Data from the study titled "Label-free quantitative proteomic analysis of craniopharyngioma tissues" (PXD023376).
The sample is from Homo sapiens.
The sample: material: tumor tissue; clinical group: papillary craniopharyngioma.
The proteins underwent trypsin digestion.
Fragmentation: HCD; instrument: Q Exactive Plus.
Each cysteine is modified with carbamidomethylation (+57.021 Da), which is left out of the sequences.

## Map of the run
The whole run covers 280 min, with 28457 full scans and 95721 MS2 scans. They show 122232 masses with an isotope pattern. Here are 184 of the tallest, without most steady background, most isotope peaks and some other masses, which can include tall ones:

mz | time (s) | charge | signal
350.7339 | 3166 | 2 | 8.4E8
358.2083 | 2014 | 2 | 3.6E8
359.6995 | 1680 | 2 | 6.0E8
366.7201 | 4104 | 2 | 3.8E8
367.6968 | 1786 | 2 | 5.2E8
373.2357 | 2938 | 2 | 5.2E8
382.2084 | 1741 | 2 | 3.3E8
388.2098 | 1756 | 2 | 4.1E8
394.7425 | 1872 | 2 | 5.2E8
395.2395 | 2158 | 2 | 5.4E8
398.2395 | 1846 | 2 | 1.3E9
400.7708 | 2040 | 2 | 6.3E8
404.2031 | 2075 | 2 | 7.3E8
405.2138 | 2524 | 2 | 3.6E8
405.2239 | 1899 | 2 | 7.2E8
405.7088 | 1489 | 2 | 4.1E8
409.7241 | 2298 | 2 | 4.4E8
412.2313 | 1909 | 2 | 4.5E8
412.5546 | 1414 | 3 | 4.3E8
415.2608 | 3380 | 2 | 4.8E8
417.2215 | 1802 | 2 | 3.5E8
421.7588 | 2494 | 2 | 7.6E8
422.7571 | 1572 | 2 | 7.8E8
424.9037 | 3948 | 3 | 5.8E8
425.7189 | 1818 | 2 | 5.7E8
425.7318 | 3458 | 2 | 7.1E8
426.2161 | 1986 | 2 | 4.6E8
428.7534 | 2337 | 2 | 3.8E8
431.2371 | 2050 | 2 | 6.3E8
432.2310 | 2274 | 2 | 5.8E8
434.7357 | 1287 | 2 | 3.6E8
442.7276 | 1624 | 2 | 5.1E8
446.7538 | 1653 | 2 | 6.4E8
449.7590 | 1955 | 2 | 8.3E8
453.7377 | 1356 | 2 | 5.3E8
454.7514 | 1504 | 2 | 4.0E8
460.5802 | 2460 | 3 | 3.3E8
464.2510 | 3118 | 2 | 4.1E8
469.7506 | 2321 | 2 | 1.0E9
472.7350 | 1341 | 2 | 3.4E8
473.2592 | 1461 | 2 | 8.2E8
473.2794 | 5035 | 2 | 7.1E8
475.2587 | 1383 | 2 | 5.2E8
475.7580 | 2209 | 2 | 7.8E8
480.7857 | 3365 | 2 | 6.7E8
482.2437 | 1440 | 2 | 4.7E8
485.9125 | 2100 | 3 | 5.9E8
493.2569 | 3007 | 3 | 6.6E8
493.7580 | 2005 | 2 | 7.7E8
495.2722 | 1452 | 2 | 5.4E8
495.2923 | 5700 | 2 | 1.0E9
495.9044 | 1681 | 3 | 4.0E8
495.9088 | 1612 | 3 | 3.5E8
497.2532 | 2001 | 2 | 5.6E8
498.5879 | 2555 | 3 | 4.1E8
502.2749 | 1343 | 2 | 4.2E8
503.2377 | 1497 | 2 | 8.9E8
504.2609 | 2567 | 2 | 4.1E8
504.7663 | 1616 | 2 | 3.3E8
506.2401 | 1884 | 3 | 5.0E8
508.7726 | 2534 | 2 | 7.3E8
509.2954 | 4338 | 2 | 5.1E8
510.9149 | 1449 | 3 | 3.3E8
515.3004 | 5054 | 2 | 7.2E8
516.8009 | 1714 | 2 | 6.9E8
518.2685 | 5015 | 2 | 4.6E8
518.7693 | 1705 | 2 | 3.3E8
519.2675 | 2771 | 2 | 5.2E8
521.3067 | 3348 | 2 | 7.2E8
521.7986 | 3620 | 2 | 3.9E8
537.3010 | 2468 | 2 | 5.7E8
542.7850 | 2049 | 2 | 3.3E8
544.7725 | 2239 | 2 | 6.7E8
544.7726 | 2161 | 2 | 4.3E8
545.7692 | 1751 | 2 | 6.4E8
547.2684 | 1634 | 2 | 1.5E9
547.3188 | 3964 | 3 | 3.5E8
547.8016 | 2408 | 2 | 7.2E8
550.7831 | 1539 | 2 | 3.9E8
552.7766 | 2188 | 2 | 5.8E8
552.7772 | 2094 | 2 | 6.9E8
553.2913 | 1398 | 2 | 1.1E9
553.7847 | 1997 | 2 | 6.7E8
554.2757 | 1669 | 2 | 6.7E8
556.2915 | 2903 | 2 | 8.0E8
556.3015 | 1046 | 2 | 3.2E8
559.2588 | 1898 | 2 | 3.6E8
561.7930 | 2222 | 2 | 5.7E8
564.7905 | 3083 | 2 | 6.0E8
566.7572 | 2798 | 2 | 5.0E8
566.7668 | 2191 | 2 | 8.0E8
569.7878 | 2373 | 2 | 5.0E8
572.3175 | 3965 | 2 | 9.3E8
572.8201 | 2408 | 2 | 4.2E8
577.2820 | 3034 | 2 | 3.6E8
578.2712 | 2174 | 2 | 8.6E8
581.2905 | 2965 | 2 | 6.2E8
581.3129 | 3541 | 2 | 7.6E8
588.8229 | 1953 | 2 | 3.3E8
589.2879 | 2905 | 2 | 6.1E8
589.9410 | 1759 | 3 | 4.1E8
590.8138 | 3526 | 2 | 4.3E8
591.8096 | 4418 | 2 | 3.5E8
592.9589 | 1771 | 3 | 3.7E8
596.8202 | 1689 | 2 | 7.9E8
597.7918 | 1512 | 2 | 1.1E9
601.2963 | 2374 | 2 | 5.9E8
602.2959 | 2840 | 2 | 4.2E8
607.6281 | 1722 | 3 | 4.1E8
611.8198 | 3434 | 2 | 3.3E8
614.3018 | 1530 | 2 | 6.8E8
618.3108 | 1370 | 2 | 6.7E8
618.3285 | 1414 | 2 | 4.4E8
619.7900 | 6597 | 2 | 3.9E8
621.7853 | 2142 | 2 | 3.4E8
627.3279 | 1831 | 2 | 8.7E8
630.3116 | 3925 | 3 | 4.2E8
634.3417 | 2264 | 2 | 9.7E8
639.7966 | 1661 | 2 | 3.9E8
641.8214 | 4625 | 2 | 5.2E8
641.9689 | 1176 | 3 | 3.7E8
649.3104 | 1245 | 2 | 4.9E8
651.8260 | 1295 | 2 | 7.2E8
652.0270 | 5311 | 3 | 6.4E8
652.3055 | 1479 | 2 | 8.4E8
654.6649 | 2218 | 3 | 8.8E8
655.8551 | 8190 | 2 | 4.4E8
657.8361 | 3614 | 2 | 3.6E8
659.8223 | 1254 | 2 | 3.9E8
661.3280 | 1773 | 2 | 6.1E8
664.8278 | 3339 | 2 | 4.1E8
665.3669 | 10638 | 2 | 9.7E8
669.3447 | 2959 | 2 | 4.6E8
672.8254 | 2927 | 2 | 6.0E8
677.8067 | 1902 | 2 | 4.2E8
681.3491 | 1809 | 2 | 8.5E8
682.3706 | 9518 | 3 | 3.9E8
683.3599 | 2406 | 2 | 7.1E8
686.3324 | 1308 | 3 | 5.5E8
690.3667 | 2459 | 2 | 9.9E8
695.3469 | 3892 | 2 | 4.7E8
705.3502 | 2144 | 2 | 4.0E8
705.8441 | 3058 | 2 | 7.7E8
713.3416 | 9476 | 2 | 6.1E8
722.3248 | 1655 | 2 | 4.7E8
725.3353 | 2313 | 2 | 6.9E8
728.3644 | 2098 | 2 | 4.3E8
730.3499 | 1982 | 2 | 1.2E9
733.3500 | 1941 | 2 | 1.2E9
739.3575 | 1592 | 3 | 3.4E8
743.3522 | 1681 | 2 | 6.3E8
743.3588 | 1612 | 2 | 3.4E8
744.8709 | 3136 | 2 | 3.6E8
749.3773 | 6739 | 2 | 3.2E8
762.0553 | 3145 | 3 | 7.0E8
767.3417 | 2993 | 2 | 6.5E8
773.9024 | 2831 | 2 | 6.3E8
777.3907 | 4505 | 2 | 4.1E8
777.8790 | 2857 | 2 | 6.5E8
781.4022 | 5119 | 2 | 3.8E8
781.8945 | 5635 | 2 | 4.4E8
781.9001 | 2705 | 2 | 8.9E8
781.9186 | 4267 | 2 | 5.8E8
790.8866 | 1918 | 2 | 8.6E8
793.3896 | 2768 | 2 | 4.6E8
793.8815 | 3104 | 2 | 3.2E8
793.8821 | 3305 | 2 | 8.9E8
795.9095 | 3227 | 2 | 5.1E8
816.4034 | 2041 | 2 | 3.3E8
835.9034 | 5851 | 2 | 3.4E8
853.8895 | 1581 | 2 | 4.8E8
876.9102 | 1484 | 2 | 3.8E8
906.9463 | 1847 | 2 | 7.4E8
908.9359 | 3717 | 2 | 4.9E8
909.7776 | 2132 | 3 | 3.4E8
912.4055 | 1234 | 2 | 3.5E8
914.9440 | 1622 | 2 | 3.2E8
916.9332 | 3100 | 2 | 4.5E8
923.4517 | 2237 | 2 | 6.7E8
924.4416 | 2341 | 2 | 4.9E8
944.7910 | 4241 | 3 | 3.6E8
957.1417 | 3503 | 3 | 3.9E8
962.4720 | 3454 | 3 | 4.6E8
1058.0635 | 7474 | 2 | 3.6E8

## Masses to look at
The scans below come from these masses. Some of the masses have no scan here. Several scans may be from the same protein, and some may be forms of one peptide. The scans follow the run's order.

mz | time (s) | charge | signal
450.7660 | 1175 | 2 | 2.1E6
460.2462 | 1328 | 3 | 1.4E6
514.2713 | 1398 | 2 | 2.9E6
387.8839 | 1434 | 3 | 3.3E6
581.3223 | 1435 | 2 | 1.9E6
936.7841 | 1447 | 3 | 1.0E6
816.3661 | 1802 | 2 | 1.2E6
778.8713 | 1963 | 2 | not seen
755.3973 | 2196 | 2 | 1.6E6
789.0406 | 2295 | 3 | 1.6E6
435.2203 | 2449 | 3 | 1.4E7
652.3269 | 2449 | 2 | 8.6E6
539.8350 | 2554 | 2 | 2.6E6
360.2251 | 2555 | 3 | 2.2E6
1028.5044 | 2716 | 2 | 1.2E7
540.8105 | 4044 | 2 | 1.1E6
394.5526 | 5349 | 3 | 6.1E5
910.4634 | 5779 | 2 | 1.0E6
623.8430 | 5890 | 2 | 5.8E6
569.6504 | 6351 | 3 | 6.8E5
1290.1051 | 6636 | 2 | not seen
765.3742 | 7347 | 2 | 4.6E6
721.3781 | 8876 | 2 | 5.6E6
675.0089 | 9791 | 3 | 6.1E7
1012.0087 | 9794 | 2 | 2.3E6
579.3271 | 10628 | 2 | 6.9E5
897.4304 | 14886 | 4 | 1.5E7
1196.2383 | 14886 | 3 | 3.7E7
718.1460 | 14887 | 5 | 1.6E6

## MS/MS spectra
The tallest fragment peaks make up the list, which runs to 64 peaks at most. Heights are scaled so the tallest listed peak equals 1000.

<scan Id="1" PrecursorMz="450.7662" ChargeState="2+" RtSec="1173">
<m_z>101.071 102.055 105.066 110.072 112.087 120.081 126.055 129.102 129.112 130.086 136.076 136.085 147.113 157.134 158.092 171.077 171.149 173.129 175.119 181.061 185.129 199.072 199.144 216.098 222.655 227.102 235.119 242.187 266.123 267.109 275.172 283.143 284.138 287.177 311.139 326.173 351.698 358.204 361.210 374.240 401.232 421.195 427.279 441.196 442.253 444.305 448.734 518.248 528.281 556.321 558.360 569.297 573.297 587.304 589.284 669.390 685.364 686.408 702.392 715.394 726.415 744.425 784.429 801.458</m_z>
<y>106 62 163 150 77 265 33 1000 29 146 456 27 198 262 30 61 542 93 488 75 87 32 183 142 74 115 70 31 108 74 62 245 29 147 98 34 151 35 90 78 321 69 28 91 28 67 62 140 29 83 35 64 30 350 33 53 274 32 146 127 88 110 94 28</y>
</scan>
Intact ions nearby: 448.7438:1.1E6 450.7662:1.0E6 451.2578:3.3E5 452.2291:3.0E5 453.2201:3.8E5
Identified fragments:
ion	m/z
y1 +R	175.12
y3 +IR	444.31
y4++ +E	287.18
y5 +E	702.39
y5++	351.70
y6 +V	801.46
y6++	401.23
b2 +VV	199.14
b6	726.42
y1-NH3	158.09
y3-NH3	427.28
y4-NH3	556.32
y5-NH3	685.36
y6-NH3	784.43
a2	171.15
parent-NH3++	442.25
int. EEIR	528.28
imm E	102.06
imm R-NH3	112.09
imm R	129.11
Ranked matches: {"VVEEIRR": 0.99}
Source protein: Peroxisomal multifunctional enzyme type 2 (HSD17B4, P51659)

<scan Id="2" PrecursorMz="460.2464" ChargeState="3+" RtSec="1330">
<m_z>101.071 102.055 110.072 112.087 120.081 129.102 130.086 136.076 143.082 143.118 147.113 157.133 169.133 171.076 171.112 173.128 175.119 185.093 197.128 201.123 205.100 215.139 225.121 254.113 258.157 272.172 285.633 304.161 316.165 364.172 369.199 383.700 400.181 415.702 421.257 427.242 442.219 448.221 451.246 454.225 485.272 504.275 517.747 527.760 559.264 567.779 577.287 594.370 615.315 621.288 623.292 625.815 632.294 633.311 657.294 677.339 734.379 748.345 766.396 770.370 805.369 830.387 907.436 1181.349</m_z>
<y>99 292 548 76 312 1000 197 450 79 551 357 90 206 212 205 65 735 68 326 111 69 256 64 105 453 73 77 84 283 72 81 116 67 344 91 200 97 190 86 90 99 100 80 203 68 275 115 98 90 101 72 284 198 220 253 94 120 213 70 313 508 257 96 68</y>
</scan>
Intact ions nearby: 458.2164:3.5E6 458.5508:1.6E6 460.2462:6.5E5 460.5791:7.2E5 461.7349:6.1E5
Identified fragments:
ion	m/z
y1 +R	175.12
y2 +E	304.16
y4++ +HE	285.63
y5 +S	657.29
y6 +L	770.37
y7 +H	907.44
y7++	454.23
y8++ +F	527.76
y9++ +V	577.29
y10++ +P	625.82
imm E	102.06
imm H	110.07
imm R-NH3	112.09
imm F	120.08
Ranked matches: {"KPVFHLSHEER": 0.99}
Source protein: Solute carrier family 53 member 1 (XPR1, Q9UBH6)

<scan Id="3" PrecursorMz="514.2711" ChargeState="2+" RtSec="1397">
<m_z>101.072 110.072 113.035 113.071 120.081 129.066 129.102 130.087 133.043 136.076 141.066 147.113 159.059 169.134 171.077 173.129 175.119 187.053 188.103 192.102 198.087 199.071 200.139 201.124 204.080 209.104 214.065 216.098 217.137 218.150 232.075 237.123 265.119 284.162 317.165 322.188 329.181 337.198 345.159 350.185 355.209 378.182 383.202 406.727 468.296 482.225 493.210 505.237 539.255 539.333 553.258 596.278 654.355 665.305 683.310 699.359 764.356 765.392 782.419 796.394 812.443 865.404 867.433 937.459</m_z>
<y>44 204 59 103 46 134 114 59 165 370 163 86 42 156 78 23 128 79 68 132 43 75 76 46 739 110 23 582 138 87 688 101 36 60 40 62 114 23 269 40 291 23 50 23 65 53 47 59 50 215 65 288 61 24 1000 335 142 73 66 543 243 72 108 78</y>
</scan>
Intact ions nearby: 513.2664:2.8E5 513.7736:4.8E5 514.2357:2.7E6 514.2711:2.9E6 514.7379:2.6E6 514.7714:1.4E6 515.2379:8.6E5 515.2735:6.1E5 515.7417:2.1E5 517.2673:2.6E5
Identified fragments:
ion	m/z
y1 +K	147.11
y2 +A	218.15
y3 +H	355.21
y4 +I	468.30
y5 +A	539.33
y6 +C	699.36
y6++	350.19
y7 +L	812.44
y7++	406.73
b2 +TN	216.10
b3 +L	329.18
y1-H2O	129.10
y1-NH3	130.09
y2-H2O	200.14
y2-NH3	201.12
y3-H2O	337.20
b2-H2O	198.09
b2-NH3	199.07
a2	188.10
int. AIH	322.19
int. LCA	345.16
imm H	110.07
imm C(cam)	133.04
Ranked matches: {"TNLCAIHAK": 0.99}
Source protein: Histone H3.1 (H3C1, P68431) (or a close relative)

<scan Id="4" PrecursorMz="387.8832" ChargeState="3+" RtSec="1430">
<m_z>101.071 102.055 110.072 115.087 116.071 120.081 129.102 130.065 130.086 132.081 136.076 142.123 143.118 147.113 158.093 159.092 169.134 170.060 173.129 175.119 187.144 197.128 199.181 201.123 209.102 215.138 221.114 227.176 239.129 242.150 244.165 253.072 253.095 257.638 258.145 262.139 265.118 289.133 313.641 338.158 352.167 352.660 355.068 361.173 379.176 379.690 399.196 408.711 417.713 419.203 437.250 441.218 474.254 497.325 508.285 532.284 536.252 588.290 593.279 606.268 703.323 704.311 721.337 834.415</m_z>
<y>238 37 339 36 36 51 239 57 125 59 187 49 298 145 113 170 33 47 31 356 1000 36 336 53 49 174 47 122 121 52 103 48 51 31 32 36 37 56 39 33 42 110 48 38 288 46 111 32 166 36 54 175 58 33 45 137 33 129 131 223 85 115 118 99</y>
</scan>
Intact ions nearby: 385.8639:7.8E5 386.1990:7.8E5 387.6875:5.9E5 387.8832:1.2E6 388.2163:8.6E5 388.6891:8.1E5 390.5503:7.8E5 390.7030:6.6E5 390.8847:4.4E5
Identified fragments:
ion	m/z
y1 +K	147.11
y2 +D	262.14
y3 +H	399.20
y4 +H	536.25
y5 +G	593.28
y6 +Q	721.34
y6++	361.17
y7 +L	834.42
y7++	417.71
y8++ +L	474.25
b2 +TL	215.14
y1-H2O	129.10
y1-NH3	130.09
y6-H2O	703.32
y6-NH3	704.31
y6-H2O++	352.17
y6-NH3++	352.66
y7-H2O++	408.71
b2-H2O	197.13
a2	187.14
int. LL-CO	199.18
int. LL	227.18
int. LQ	242.15
imm Q	101.07
imm H	110.07
Ranked matches: {"TLLLQGHHDK": 0.99}
Source protein: WD repeat and FYVE domain-containing protein 1 (WDFY1, Q8IWB7)

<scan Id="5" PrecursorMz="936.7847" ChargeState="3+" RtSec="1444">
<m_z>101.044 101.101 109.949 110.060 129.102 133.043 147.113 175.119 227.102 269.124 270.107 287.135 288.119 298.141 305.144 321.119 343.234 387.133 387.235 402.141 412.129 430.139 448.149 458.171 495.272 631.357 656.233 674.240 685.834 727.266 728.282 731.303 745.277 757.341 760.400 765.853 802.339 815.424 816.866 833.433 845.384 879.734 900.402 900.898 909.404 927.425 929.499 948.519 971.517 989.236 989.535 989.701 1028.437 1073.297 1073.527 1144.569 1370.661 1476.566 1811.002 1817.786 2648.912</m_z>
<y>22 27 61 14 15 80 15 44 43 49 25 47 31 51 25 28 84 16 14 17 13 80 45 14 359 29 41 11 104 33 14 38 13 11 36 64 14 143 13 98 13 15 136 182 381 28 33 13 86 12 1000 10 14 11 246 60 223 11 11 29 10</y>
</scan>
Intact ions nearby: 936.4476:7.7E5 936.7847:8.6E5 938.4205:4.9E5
Identified fragments: nothing assigned
Ranked matches: unknown

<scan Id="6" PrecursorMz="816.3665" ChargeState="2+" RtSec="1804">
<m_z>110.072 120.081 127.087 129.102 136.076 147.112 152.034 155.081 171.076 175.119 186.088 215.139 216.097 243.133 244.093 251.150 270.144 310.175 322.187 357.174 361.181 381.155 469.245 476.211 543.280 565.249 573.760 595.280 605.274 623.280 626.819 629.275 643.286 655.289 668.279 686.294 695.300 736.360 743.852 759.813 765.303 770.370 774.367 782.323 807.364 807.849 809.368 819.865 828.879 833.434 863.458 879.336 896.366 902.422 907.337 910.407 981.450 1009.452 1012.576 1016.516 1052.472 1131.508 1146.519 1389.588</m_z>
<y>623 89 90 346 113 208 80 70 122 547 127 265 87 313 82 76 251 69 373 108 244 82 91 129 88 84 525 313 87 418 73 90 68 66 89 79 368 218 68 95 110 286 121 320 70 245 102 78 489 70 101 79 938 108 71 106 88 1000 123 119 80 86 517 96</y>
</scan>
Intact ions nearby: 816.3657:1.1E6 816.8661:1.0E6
Identified fragments:
ion	m/z
y1 +R	175.12
y2 +F	322.19
y5 +CGE	668.28
y6 +N	782.32
y7 +N	896.37
y8 +L	1009.45
y9 +H	1146.52
y9++	573.76
y11 +NE	1389.59
y11++	695.30
y12++ +E	759.81
b2 +LE	243.13
b3 +N	357.17
b5 +EH	623.28
b6 +L	736.36
y6-NH3	765.30
y7-NH3	879.34
y9-NH3++	565.25
y10-H2O++	629.28
y11-H2O++	686.29
b5-H2O	605.27
a2	215.14
a5	595.28
parent-H2O++	807.36
parent-NH3++	807.85
int. EN-CO	216.10
int. EN	244.09
int. HL	251.15
imm H	110.07
imm F	120.08
Ranked matches: {"LENEHLNNCGEFR": 0.99}
Source protein: Solute carrier family 53 member 1 (XPR1, Q9UBH6)

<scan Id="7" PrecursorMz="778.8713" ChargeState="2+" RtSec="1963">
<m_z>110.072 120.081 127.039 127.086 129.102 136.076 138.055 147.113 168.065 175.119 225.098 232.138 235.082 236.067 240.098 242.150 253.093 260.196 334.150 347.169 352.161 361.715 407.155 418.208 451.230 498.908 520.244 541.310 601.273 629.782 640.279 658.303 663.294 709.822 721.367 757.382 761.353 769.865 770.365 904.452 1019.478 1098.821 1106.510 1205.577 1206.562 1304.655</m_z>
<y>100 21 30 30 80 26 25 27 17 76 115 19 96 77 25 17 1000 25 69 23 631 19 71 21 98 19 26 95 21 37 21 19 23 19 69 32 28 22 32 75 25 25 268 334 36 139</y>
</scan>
Identified fragments:
ion	m/z
y1 +K	147.11
y2 +L	260.20
y5 +HGS	541.31
y7 +SE	757.38
y8 +F	904.45
y9 +D	1019.48
y10 +S	1106.51
y11 +V	1205.58
y12 +V	1304.66
b2 +DH	253.09
b3 +V	352.16
b4 +V	451.23
y1-H2O	129.10
b2-H2O	235.08
b3-H2O	334.15
a2	225.10
parent-H2O++	769.87
imm H	110.07
imm F	120.08
parent-H2O++ 13C	770.37
Ranked matches: {"DHVVSDFSEHGSLK": 0.99}
Source protein: Delta-1-pyrroline-5-carboxylate synthase (ALDH18A1, P54886)

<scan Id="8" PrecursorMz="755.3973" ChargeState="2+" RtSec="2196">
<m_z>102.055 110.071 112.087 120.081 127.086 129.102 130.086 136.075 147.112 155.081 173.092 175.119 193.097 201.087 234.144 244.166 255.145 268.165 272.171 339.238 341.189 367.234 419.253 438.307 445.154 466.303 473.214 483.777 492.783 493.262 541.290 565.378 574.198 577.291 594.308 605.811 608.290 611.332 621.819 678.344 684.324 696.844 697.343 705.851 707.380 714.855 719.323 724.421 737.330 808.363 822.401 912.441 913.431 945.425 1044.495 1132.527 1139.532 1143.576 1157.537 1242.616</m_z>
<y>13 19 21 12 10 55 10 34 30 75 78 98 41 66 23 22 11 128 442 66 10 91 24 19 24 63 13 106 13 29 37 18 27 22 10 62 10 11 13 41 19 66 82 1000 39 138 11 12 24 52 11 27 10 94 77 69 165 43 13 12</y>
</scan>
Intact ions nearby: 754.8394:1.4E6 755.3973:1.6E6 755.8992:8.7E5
Identified fragments:
ion	m/z
y1 +K	147.11
y2 +S	234.14
y5 +GTT	493.26
y6 +D	608.29
y7 +E	737.33
y8 +A	808.36
y9 +H	945.43
y9++	473.21
y10 +V	1044.50
y12 +VV	1242.62
y12++	621.82
b2 +PG	155.08
b3 +L	268.17
b4 +V	367.23
b5 +V	466.30
y1-H2O	129.10
y1-NH3	130.09
y7-H2O	719.32
a2	127.09
a4	339.24
a5	438.31
imm E	102.06
imm H	110.07
Ranked matches: {"PGLVVVHAEDGTTSK": 0.99}
Source protein: ATP synthase F(1) complex subunit delta, mitochondrial (ATP5F1D, P30049)

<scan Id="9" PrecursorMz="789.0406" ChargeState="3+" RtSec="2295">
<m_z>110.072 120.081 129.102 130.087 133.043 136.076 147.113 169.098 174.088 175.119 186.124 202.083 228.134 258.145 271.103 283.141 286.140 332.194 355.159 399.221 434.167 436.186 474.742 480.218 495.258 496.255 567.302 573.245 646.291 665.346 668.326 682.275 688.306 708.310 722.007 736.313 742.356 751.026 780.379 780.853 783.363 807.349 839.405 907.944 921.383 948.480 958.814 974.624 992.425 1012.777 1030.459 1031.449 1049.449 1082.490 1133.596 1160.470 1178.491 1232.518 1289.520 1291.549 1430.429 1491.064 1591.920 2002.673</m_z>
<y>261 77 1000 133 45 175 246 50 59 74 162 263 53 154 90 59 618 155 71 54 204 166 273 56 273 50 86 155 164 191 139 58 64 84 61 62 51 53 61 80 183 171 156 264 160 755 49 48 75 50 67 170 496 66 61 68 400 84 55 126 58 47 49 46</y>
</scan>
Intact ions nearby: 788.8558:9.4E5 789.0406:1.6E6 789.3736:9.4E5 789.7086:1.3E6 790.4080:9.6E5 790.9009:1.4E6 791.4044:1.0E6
Identified fragments:
ion	m/z
y1 +K	147.11
y3 +GQ	332.19
y4 +Y	495.26
y7 +DAV	780.38
y9 +PA	948.48
y9++	474.74
y11 +GK	1133.60
y11++	567.30
y13++ +SN[+0.9840]	668.33
y17++	839.41
y18++ +H	907.94
y22+++	751.03
b2 +NS	202.08
b6	688.31
b10	1030.46
b12 +SN[+0.9840]	1232.52
y1-H2O	129.10
y1-NH3	130.09
y2-NH3	258.15
b3-H2O	271.10
b4-H2O	434.17
a2	174.09
parent-NH3+++	783.36
int. PA	169.10
int. GK	186.12
int. GGL	228.13
int. GLD	286.14
int. PADA	355.16
imm H	110.07
imm Y	136.08
Ranked matches: {"NSSYVHGGLDSN[+0.9840]GKPADAVYGQK": 0.98}
Source protein: Ras GTPase-activating protein-binding protein 1 (G3BP1, Q13283)

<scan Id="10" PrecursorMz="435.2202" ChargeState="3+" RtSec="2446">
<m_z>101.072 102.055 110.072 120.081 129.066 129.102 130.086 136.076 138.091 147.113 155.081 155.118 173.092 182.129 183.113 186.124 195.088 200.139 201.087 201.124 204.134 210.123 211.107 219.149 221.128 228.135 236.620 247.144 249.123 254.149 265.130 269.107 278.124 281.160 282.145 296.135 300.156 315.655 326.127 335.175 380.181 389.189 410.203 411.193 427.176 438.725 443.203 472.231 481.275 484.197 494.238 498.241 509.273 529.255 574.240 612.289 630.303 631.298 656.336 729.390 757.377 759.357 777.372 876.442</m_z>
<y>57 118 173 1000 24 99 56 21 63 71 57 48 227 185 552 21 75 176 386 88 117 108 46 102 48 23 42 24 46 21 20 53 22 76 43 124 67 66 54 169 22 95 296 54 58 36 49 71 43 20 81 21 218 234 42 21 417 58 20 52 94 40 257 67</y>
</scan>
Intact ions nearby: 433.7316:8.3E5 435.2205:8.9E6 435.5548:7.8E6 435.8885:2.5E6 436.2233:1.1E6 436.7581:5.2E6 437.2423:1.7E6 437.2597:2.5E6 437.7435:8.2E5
Identified fragments:
ion	m/z
y1 +K	147.11
y2 +G	204.13
y3 +M	335.18
y4 +H	472.23
y4++	236.62
y5 +G	529.26
y5++	265.13
y6 +T	630.30
y6++	315.66
y7 +F	777.37
y7++	389.19
y8 +V	876.44
y8++	438.73
b2 +QV	228.14
y1-H2O	129.10
y1-NH3	130.09
y2-H2O	186.12
y6-H2O	612.29
y7-H2O	759.36
y7-H2O++	380.18
y9-H2O++	494.24
b2-H2O	210.12
b2-NH3	211.11
b3-H2O	281.16
b3-NH3	282.15
b4-H2O	410.20
b5-H2O	509.27
b6-H2O	656.34
a1	101.07
a2	200.14
int. AE-CO	173.09
int. GH	195.09
int. AE	201.09
int. VF-CO	219.15
int. FT-CO	221.13
int. VF	247.14
int. FT	249.12
int. HM	269.11
int. TGH-H2O	278.12
int. TGH	296.14
int. VAE	300.16
int. GHM	326.13
int. TGHM	427.18
int. FTGH	443.20
imm E	102.06
imm H	110.07
imm F	120.08
Ranked matches: {"QVAEVFTGHMGK": 0.99}
Source protein: ATP synthase F(1) complex subunit beta, mitochondrial (ATP5F1B, P06576)

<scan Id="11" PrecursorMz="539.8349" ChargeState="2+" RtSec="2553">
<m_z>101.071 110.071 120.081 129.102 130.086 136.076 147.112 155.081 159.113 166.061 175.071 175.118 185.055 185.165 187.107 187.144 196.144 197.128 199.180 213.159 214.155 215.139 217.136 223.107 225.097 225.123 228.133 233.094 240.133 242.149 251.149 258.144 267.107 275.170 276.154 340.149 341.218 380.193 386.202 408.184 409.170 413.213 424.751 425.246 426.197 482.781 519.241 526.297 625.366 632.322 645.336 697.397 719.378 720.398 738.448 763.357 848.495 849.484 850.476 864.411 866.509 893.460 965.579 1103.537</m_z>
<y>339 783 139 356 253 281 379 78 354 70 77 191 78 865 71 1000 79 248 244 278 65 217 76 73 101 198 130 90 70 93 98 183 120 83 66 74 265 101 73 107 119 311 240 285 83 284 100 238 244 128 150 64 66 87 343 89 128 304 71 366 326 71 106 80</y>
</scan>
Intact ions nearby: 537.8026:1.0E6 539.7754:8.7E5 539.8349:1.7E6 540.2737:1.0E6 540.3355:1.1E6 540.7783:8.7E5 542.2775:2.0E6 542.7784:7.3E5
Identified fragments:
ion	m/z
y1 +K	147.11
y2 +E	276.15
y3 +H	413.21
y4 +L	526.30
y5 +V	625.37
y6 +L	738.45
y7 +Q	866.51
y8 +V	965.58
b2 +IV	213.16
b3 +Q	341.22
y1-H2O	129.10
y1-NH3	130.09
y2-H2O	258.14
y7-H2O	848.50
y7-NH3	849.48
y7-H2O++	424.75
y7-NH3++	425.25
a2	185.17
int. QL-CO	214.16
int. VQ	228.13
int. QL	242.15
int. LH	251.15
int. HE	267.11
int. LHE	380.19
imm Q	101.07
imm H	110.07
Ranked matches: {"IVQLVLHEK": 0.99}
Source protein: Transmembrane protease serine 11E (TMPRSS11E, Q9UL52)

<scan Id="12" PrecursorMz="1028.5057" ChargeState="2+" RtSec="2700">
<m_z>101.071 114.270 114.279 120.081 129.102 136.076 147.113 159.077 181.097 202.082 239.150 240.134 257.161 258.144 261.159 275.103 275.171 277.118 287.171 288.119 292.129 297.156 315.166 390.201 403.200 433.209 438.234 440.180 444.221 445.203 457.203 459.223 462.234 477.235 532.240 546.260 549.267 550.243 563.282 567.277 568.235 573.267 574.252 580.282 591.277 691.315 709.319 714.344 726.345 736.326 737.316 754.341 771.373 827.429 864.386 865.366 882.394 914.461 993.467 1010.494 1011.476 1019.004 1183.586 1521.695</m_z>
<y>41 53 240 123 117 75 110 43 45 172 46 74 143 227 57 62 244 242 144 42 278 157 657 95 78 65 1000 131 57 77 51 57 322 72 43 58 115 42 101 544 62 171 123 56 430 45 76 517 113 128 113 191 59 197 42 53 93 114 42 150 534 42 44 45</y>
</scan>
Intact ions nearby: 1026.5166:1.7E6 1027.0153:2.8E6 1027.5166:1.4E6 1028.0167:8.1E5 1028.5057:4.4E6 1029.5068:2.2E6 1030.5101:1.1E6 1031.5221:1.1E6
Identified fragments:
ion	m/z
y1 +K	147.11
y2 +Q	275.17
b2 +SA	159.08
b3 +V	258.14
b4 +G	315.17
b5 +F	462.23
b6 +E	591.28
b7 +Y	754.34
b8 +Q	882.39
y1-H2O	129.10
y2-H2O	257.16
b3-H2O	240.13
b4-H2O	297.16
b5-H2O	444.22
b6-H2O	573.27
b7-H2O	736.33
b8-H2O	864.39
b8-NH3	865.37
a4	287.17
a6	563.28
a7	726.35
int. VGFE	433.21
int. FEY	440.18
imm Q	101.07
imm F	120.08
imm Y	136.08
Ranked matches: {"SAVGFEYQGKTEKHESQK as its M+3 isotope": 0.99}
Source protein: Src substrate cortactin (CTTN, Q14247)

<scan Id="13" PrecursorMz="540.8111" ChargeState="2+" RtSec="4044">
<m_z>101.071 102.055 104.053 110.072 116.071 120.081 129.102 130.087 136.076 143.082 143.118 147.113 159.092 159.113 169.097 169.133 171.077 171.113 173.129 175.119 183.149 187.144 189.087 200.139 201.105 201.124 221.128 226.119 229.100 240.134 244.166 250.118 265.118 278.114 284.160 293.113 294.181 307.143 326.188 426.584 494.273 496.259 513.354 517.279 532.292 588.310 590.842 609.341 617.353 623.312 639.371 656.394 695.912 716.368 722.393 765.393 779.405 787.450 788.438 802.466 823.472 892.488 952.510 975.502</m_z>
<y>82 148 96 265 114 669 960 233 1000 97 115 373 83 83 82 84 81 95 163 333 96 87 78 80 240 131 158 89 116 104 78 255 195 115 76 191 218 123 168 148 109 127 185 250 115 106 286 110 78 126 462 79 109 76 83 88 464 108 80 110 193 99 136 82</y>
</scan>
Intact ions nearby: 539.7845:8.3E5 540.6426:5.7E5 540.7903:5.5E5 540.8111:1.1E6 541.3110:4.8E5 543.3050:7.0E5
Identified fragments:
ion	m/z
y1 +K	147.11
y2 +F	294.18
y4 +AM	496.26
y5 +L	609.34
y7 +TL	823.47
y8 +E	952.51
b6	656.39
y1-H2O	129.10
y1-NH3	130.09
b2-H2O	240.13
b6-NH3	639.37
parent-NH3++	532.29
imm E	102.06
imm M	104.05
imm F	120.08
Ranked matches: {"KETLLAMFK": 0.99}
Source protein: Threonine--tRNA ligase 1, cytoplasmic (TARS1, P26639)

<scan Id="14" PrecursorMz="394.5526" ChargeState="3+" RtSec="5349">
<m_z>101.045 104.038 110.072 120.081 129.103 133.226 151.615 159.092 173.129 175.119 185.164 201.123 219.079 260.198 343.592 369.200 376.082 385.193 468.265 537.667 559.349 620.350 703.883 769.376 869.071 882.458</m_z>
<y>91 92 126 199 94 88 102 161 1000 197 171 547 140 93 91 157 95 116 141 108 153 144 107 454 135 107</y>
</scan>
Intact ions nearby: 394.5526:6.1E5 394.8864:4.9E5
Identified fragments:
ion	m/z
y1 +R	175.12
y3 +HG	369.20
y4 +V	468.27
y6 +DW	769.38
y6++	385.19
y7 +L	882.46
b2 +SL	201.12
a2	173.13
imm H	110.07
imm W	159.09
Ranked matches: {"SLVLDWVHGR": 0.99}
Source protein: WD repeat-containing protein 81 (WDR81, Q562E7)

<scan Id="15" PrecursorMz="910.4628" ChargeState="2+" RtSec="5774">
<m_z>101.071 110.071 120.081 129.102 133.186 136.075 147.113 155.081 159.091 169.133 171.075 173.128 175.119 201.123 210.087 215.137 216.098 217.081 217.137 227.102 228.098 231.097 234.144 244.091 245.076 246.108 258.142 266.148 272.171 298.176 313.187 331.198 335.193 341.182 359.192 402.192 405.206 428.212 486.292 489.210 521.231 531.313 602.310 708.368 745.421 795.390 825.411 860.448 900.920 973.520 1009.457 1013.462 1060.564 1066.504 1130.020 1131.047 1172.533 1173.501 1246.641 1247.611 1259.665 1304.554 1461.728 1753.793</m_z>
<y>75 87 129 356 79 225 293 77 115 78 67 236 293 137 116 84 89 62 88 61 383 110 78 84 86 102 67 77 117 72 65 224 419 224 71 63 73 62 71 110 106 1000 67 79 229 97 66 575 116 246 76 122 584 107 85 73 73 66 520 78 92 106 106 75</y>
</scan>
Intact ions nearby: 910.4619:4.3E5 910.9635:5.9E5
Identified fragments:
ion	m/z
y1 +K	147.11
y2 +S	234.14
y3 +T	335.19
y5 +PV	531.31
y9	860.45
y10 +L	973.52
y11 +S	1060.56
y12 +W	1246.64
y14 +SQ	1461.73
b3 +GST	246.11
b4 +L	359.19
y1-H2O	129.10
b3-H2O	228.10
b4-H2O	341.18
b5-H2O	428.21
a4	331.20
int. LS-CO	173.13
int. LS	201.12
int. TL	215.14
int. SQ	216.10
int. SLG	258.14
int. TPV	298.18
int. SQWS	489.21
imm Q	101.07
imm W	159.09
Ranked matches: {"GSTLSQWSLGNGTPVTSK": 0.99}
Source protein: Endoplasmic reticulum metallopeptidase 1 (ERMP1, Q7Z2K6)

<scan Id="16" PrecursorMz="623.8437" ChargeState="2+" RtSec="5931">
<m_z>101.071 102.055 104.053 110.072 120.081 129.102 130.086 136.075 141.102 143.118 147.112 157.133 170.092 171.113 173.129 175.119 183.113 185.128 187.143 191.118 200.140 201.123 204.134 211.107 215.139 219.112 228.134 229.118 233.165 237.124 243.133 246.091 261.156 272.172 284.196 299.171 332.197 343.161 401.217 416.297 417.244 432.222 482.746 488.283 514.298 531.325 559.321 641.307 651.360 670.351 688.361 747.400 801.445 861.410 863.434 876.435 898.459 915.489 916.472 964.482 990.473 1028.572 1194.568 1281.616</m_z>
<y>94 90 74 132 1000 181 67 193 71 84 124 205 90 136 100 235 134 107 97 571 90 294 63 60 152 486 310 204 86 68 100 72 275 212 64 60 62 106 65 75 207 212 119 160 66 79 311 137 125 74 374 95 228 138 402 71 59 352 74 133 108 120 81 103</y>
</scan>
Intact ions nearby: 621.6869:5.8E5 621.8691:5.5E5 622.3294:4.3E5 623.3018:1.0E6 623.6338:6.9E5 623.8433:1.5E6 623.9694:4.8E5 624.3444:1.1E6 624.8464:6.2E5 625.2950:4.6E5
Identified fragments:
ion	m/z
y1 +K	147.11
y2 +G	204.13
y3 +G	261.16
y5 +GV	417.24
y6 +A	488.28
y9 +LEA	801.45
y10 +N	915.49
y11 +I	1028.57
b2 +AF	219.11
b3 +I	332.20
b5 +NL	559.32
b6 +E	688.36
y1-H2O	129.10
y1-NH3	130.09
y10-NH3	898.46
b6-H2O	670.35
a2	191.12
a5	531.33
int. IN-CO	200.14
int. LE-CO	215.14
int. IN	228.13
int. LE	243.13
int. AAGV	299.17
imm E	102.06
imm F	120.08
Ranked matches: {"AFINLEAAGVGGK": 0.99}
Source protein: Endoplasmic reticulum metallopeptidase 1 (ERMP1, Q7Z2K6)

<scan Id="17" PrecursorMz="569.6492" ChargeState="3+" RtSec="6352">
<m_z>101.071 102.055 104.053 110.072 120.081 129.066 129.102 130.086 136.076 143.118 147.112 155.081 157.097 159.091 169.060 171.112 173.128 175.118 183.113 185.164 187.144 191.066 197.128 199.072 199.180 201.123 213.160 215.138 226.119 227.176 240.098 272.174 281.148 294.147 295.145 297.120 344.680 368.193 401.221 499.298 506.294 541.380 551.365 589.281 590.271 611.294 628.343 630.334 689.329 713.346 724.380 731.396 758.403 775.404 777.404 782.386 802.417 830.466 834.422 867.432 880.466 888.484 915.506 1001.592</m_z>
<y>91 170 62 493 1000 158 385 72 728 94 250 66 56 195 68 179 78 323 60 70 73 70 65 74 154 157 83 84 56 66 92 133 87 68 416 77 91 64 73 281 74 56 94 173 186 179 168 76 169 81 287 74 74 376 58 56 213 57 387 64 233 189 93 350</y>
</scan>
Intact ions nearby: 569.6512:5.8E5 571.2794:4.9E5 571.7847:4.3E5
Identified fragments:
ion	m/z
y1 +R	175.12
y2 +P	272.17
y4 +LN	499.30
y5 +E	628.34
y6 +F	775.40
y7 +I	888.48
y8 +L	1001.59
b3-NH3	240.10
b6-H2O	589.28
b6-NH3	590.27
b6-H2O++	295.15
b7-NH3	689.33
b7-H2O++	344.68
b8-NH3	802.42
b8-H2O++	401.22
b9-NH3	915.51
b14-NH3++	758.40
a1	101.07
int. AG	129.07
int. GV-CO	129.10
int. GV	157.10
int. VL-CO	185.16
int. LI-CO	199.18
int. VL	213.16
int. LI	227.18
imm E	102.06
imm H	110.07
imm F	120.08
Ranked matches: {"QAGVNHVLIFELNPR": 0.99}
Source protein: Solute carrier family 53 member 1 (XPR1, Q9UBH6)

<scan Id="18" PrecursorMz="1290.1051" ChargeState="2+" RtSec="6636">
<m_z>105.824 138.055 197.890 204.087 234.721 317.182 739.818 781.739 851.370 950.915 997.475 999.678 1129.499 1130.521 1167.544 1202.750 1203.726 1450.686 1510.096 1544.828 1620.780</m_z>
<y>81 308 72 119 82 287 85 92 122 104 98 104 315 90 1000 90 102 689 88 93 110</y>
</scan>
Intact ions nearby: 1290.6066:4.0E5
Identified fragments:
ion	m/z
y3 +P[+15.9949]GK	317.18
y10	997.48
y12 +P[+15.9949]G	1167.54
y15 +P[+15.9949]GI	1450.69
y17 +GI	1620.78
b12	1129.50
Ranked matches: {"MGATGPMGQQGIP[+15.9949]GIP[+15.9949]GPP[+15.9949]GPMGQP[+15.9949]GK": 0.30}
Source protein: Collagen alpha-1(XVI) chain (COL16A1, Q07092), if the peptide is right

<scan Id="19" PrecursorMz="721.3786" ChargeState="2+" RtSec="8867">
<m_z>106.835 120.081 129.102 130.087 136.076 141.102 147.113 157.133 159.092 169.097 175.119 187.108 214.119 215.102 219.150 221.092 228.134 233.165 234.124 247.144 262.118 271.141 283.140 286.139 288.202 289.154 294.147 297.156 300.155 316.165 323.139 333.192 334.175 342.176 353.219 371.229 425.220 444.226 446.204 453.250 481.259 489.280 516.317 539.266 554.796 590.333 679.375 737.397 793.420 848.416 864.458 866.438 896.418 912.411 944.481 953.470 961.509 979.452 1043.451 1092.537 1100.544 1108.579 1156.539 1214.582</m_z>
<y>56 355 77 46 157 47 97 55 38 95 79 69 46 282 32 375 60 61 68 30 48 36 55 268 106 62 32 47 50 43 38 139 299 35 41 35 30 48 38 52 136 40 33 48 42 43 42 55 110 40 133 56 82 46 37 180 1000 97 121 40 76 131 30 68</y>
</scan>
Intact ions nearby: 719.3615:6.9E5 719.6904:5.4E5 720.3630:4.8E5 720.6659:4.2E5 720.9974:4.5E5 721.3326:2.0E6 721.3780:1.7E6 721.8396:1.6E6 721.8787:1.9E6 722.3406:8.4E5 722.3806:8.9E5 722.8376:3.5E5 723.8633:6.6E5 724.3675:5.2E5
Identified fragments:
ion	m/z
y1 +R	175.12
y2 +L	288.20
y4 +VE	516.32
y5 +Y	679.38
y6 +N	793.42
y7 +A	864.46
y8 +P	961.51
y8++	481.26
y9 +F	1108.58
y9++	554.80
b2 +YG	221.09
b3 +L	334.18
y8-NH3	944.48
b3-H2O	316.17
int. PA-CO	141.10
int. PA	169.10
int. PAN	283.14
int. PANY	446.20
imm F	120.08
imm Y	136.08
Ranked matches: {"YGLFPANYVELR": 0.99}
Source protein: Src substrate cortactin (CTTN, Q14247)
Likely interfering peptide: AGVNFSEFTGVWK (2+, m/z 721.36): y1 147.11, b3 228.13, y2 333.19, b4 342.18, y4 489.28, y5 590.33, y6 737.40, y7 866.44, y8 953.47, y9 1100.54, y10 1214.58

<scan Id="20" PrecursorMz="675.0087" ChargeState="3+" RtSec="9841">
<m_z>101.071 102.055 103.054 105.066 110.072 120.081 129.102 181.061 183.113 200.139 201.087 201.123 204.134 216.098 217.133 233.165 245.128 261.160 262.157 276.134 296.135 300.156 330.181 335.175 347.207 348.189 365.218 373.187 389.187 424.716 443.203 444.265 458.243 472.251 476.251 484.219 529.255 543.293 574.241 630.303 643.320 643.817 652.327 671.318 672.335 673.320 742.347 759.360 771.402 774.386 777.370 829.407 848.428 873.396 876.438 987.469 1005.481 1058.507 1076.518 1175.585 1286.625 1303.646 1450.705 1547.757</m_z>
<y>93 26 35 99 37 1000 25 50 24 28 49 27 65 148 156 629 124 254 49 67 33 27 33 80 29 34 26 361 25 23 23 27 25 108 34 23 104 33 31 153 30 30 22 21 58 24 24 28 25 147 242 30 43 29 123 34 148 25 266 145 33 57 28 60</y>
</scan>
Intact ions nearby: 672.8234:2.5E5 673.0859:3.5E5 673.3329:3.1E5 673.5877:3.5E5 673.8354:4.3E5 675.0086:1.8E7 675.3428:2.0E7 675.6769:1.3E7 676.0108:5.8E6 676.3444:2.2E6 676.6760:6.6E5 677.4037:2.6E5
Compared with scan 10, this peptide measures about 719.37 Da heavier. The peaks in common include that scan's y2, y3, y5, y6, y7, y7++ and y8.
Identified fragments:
ion	m/z
y2 +GK	204.13
y3 +M	335.18
y5 +GH	529.26
y6 +T	630.30
y7 +F	777.37
y7++	389.19
y8 +V	876.44
y9 +E	1005.48
y10 +A	1076.52
y11 +V	1175.59
y12 +Q	1303.65
y12++	652.33
y13 +F	1450.71
y14 +P	1547.76
y14++	774.39
b2 +FL	261.16
b3 +S	348.19
b4 +Q	476.25
b7 +PFQ	848.43
y1-H2O	129.10
y7-H2O	759.36
y9-H2O	987.47
y10-H2O	1058.51
y12-NH3	1286.63
y12-H2O++	643.32
y12-NH3++	643.82
y15-H2O++	829.41
b3-H2O	330.18
b4-H2O	458.24
a2	233.17
int. LS-H2O	183.11
int. AE	201.09
int. LS	201.12
int. SQ	216.10
int. PF-CO	217.13
int. PF	245.13
int. FQ	276.13
int. TGH	296.14
int. VAE	300.16
int. QPF	373.19
int. FTGH	443.20
int. PFQV	472.25
int. PFQVA	543.29
int. PFQVAE	672.34
imm Q	101.07
imm E	102.06
imm H	110.07
imm F	120.08
Ranked matches: {"FLSQPFQVAEVFTGHMGK": 0.99}
Source protein: ATP synthase F(1) complex subunit beta, mitochondrial (ATP5F1B, P06576)

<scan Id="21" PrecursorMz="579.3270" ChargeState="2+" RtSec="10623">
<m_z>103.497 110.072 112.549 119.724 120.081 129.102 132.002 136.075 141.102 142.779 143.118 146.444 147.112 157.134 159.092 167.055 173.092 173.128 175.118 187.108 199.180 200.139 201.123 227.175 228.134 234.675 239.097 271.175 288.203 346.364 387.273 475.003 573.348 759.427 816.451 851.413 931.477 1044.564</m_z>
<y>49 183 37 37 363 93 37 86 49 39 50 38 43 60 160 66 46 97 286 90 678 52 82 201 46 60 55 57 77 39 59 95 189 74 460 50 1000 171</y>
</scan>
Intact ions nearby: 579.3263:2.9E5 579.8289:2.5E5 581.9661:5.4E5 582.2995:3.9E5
Identified fragments:
ion	m/z
y1 +R	175.12
y2 +I	288.20
y3 +V	387.27
y4 +W	573.35
y5 +W	759.43
y6 +G	816.45
y7 +D	931.48
y8 +L	1044.56
b2 +LL	227.18
y2-NH3	271.18
a2	199.18
imm W	159.09
Ranked matches: {"LLDGWWVIR": 0.99}
Source protein: Putative neutrophil cytosol factor 1B (NCF1B, A6NI72) (or a close relative)

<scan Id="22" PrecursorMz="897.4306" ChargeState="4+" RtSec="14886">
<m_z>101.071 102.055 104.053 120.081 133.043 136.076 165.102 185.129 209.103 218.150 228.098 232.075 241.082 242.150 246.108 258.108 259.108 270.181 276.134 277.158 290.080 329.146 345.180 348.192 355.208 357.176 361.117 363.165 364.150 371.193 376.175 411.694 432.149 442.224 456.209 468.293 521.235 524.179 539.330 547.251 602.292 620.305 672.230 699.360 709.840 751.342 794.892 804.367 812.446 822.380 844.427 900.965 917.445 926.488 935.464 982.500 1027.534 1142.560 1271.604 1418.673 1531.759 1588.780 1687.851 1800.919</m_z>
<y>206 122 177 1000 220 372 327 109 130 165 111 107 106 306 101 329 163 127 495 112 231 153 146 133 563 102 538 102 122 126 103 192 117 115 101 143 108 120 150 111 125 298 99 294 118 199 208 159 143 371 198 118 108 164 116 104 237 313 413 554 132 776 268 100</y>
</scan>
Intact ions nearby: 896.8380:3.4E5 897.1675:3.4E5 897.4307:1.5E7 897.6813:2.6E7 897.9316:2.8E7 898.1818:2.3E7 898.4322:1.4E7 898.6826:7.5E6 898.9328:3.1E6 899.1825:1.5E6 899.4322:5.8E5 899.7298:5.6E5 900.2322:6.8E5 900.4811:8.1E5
Compared with scan 3, this peptide measures about 2559.17 Da heavier. Recurring here: scan 3's y2, y3, y4, y5, y6 and y7.
Identified fragments:
ion	m/z
y2 +AK	218.15
y3 +H	355.21
y4 +I	468.29
y5 +A	539.33
y6 +C	699.36
y7 +L	812.45
y8 +N	926.49
y9 +T	1027.53
y10 +D	1142.56
y11 +E	1271.60
y12 +F	1418.67
y12++	709.84
y13 +L	1531.76
y14 +G	1588.78
y14++	794.89
y15 +V	1687.85
y15++	844.43
y16 +L	1800.92
y16++	900.97
y17++ +Y	982.50
b2 +FQ	276.13
b3 +S	363.17
b5 +SA	521.24
b6 +V	620.31
b7 +M	751.34
b8 +A	822.38
b9 +L	935.46
b2-NH3	259.11
b6-H2O	602.29
b8-H2O	804.37
b9-H2O	917.45
int. AL	185.13
int. HA	209.10
int. SSA-H2O	228.10
int. AC	232.08
int. LQ	242.15
int. SSA	246.11
int. QE	258.11
int. LVG	270.18
int. CE	290.08
int. QEA	329.15
int. SSAV	345.18
int. AYL	348.19
int. EAC	361.12
int. EAY	364.15
int. LQE	371.19
int. CEAY	524.18
imm Q	101.07
imm E	102.06
imm M	104.05
imm F	120.08
imm C(cam)	133.04
imm Y	136.08
Ranked matches: {"FQSSAVMALQEACEAYLVGLFEDTNLCAIHAK": 0.99}
Source protein: Histone H3.1 (H3C1, P68431)

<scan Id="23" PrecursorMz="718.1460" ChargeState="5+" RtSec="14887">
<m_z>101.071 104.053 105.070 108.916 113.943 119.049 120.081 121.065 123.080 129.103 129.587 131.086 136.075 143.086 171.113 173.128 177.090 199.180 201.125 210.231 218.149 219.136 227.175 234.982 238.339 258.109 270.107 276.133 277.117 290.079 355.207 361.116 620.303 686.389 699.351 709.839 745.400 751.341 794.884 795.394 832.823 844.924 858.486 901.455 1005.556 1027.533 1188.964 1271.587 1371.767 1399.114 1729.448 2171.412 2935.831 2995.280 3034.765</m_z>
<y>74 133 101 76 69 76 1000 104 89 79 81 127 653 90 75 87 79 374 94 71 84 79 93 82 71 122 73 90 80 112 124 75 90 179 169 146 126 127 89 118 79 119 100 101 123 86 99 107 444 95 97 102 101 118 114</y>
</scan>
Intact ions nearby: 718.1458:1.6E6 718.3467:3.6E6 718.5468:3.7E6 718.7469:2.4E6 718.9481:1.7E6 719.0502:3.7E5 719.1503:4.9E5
The same neutral mass as scan 22, at another charge and at about the same time. Shared peaks include scan 22's b7, y2, y3, y6, y9, y11, y12++ and y14++.
Identified fragments:
ion	m/z
y2 +AK	218.15
y3 +H	355.21
y6 +CAI	699.35
y9 +TNL	1027.53
y11 +ED	1271.59
y12++ +F	709.84
y14++ +GL	794.88
b2 +FQ	276.13
b6	620.30
b7 +M	751.34
y1-H2O	129.10
y2-NH3	201.13
int. EAC	361.12
imm Q	101.07
imm M	104.05
imm F	120.08
imm Y	136.08
Ranked matches: {"FQSSAVMALQEACEAYLVGLFEDTNLCAIHAK": 0.90}
Source protein: Histone H3.1 (H3C1, P68431)

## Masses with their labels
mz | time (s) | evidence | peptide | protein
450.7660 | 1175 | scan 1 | VVEEIRR | HSD17B4
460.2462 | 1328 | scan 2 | KPVFHLSHEER | XPR1
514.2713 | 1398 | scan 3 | TNLCAIHAK | H3C1 (or a close relative)
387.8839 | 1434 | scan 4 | TLLLQGHHDK | WDFY1
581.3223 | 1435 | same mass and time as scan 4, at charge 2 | TLLLQGHHDK | WDFY1
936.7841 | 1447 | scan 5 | no label | -
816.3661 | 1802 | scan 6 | LENEHLNNCGEFR | XPR1
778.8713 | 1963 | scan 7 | DHVVSDFSEHGSLK | ALDH18A1
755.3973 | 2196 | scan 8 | PGLVVVHAEDGTTSK | ATP5F1D
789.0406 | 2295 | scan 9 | NSSYVHGGLDSN[+0.9840]GKPADAVYGQK | G3BP1
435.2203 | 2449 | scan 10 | QVAEVFTGHMGK | ATP5F1B
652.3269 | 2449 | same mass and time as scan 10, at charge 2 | QVAEVFTGHMGK | ATP5F1B
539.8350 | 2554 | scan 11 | IVQLVLHEK | TMPRSS11E
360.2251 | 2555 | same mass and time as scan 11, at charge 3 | IVQLVLHEK | TMPRSS11E
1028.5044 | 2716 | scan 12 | SAVGFEYQGKTEKHESQK as its M+3 isotope | CTTN
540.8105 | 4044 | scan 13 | KETLLAMFK | TARS1
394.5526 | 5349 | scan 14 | SLVLDWVHGR | WDR81
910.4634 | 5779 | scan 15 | GSTLSQWSLGNGTPVTSK | ERMP1
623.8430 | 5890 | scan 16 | AFINLEAAGVGGK | ERMP1
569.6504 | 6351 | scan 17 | QAGVNHVLIFELNPR | XPR1
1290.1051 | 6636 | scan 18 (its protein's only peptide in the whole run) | MGATGPMGQQGIP[+15.9949]GIP[+15.9949]GPP[+15.9949]GPMGQP[+15.9949]GK (only a guess) | COL16A1, if the peptide is right (rests on one peptide)
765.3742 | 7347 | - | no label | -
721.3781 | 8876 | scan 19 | YGLFPANYVELR | CTTN
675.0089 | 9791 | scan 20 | FLSQPFQVAEVFTGHMGK | ATP5F1B
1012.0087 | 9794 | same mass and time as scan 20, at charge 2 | FLSQPFQVAEVFTGHMGK | ATP5F1B
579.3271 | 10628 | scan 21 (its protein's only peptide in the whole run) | LLDGWWVIR | NCF1B (or a close relative) (rests on one peptide)
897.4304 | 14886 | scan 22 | FQSSAVMALQEACEAYLVGLFEDTNLCAIHAK | H3C1
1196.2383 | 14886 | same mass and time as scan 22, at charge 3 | FQSSAVMALQEACEAYLVGLFEDTNLCAIHAK | H3C1
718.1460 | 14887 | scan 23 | FQSSAVMALQEACEAYLVGLFEDTNLCAIHAK | H3C1

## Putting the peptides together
- Scans 2, 6 and 17: 3 peptides of Solute carrier family 53 member 1 (XPR1, Q9UBH6). These scans cover residues 112-122, 294-308 and 612-624 of its 696 residues.
- Scans 3, 22 and 23: 2 peptides of Histone H3.1 (H3C1, P68431). These scans cover residues 85-116 of its 136 residues. 1 of the peptides could also come from a close relative.
- Scans 10 and 20: 2 peptides of ATP synthase F(1) complex subunit beta, mitochondrial (ATP5F1B, P06576). These scans cover residues 463-480 of its 529 residues.
- Scans 12 and 19: 2 peptides of Src substrate cortactin (CTTN, Q14247). These scans cover residues 209-226 and 538-549 of its 550 residues.
- Scans 15 and 16: 2 peptides of Endoplasmic reticulum metallopeptidase 1 (ERMP1, Q7Z2K6). These scans cover residues 273-285 and 809-826 of its 904 residues.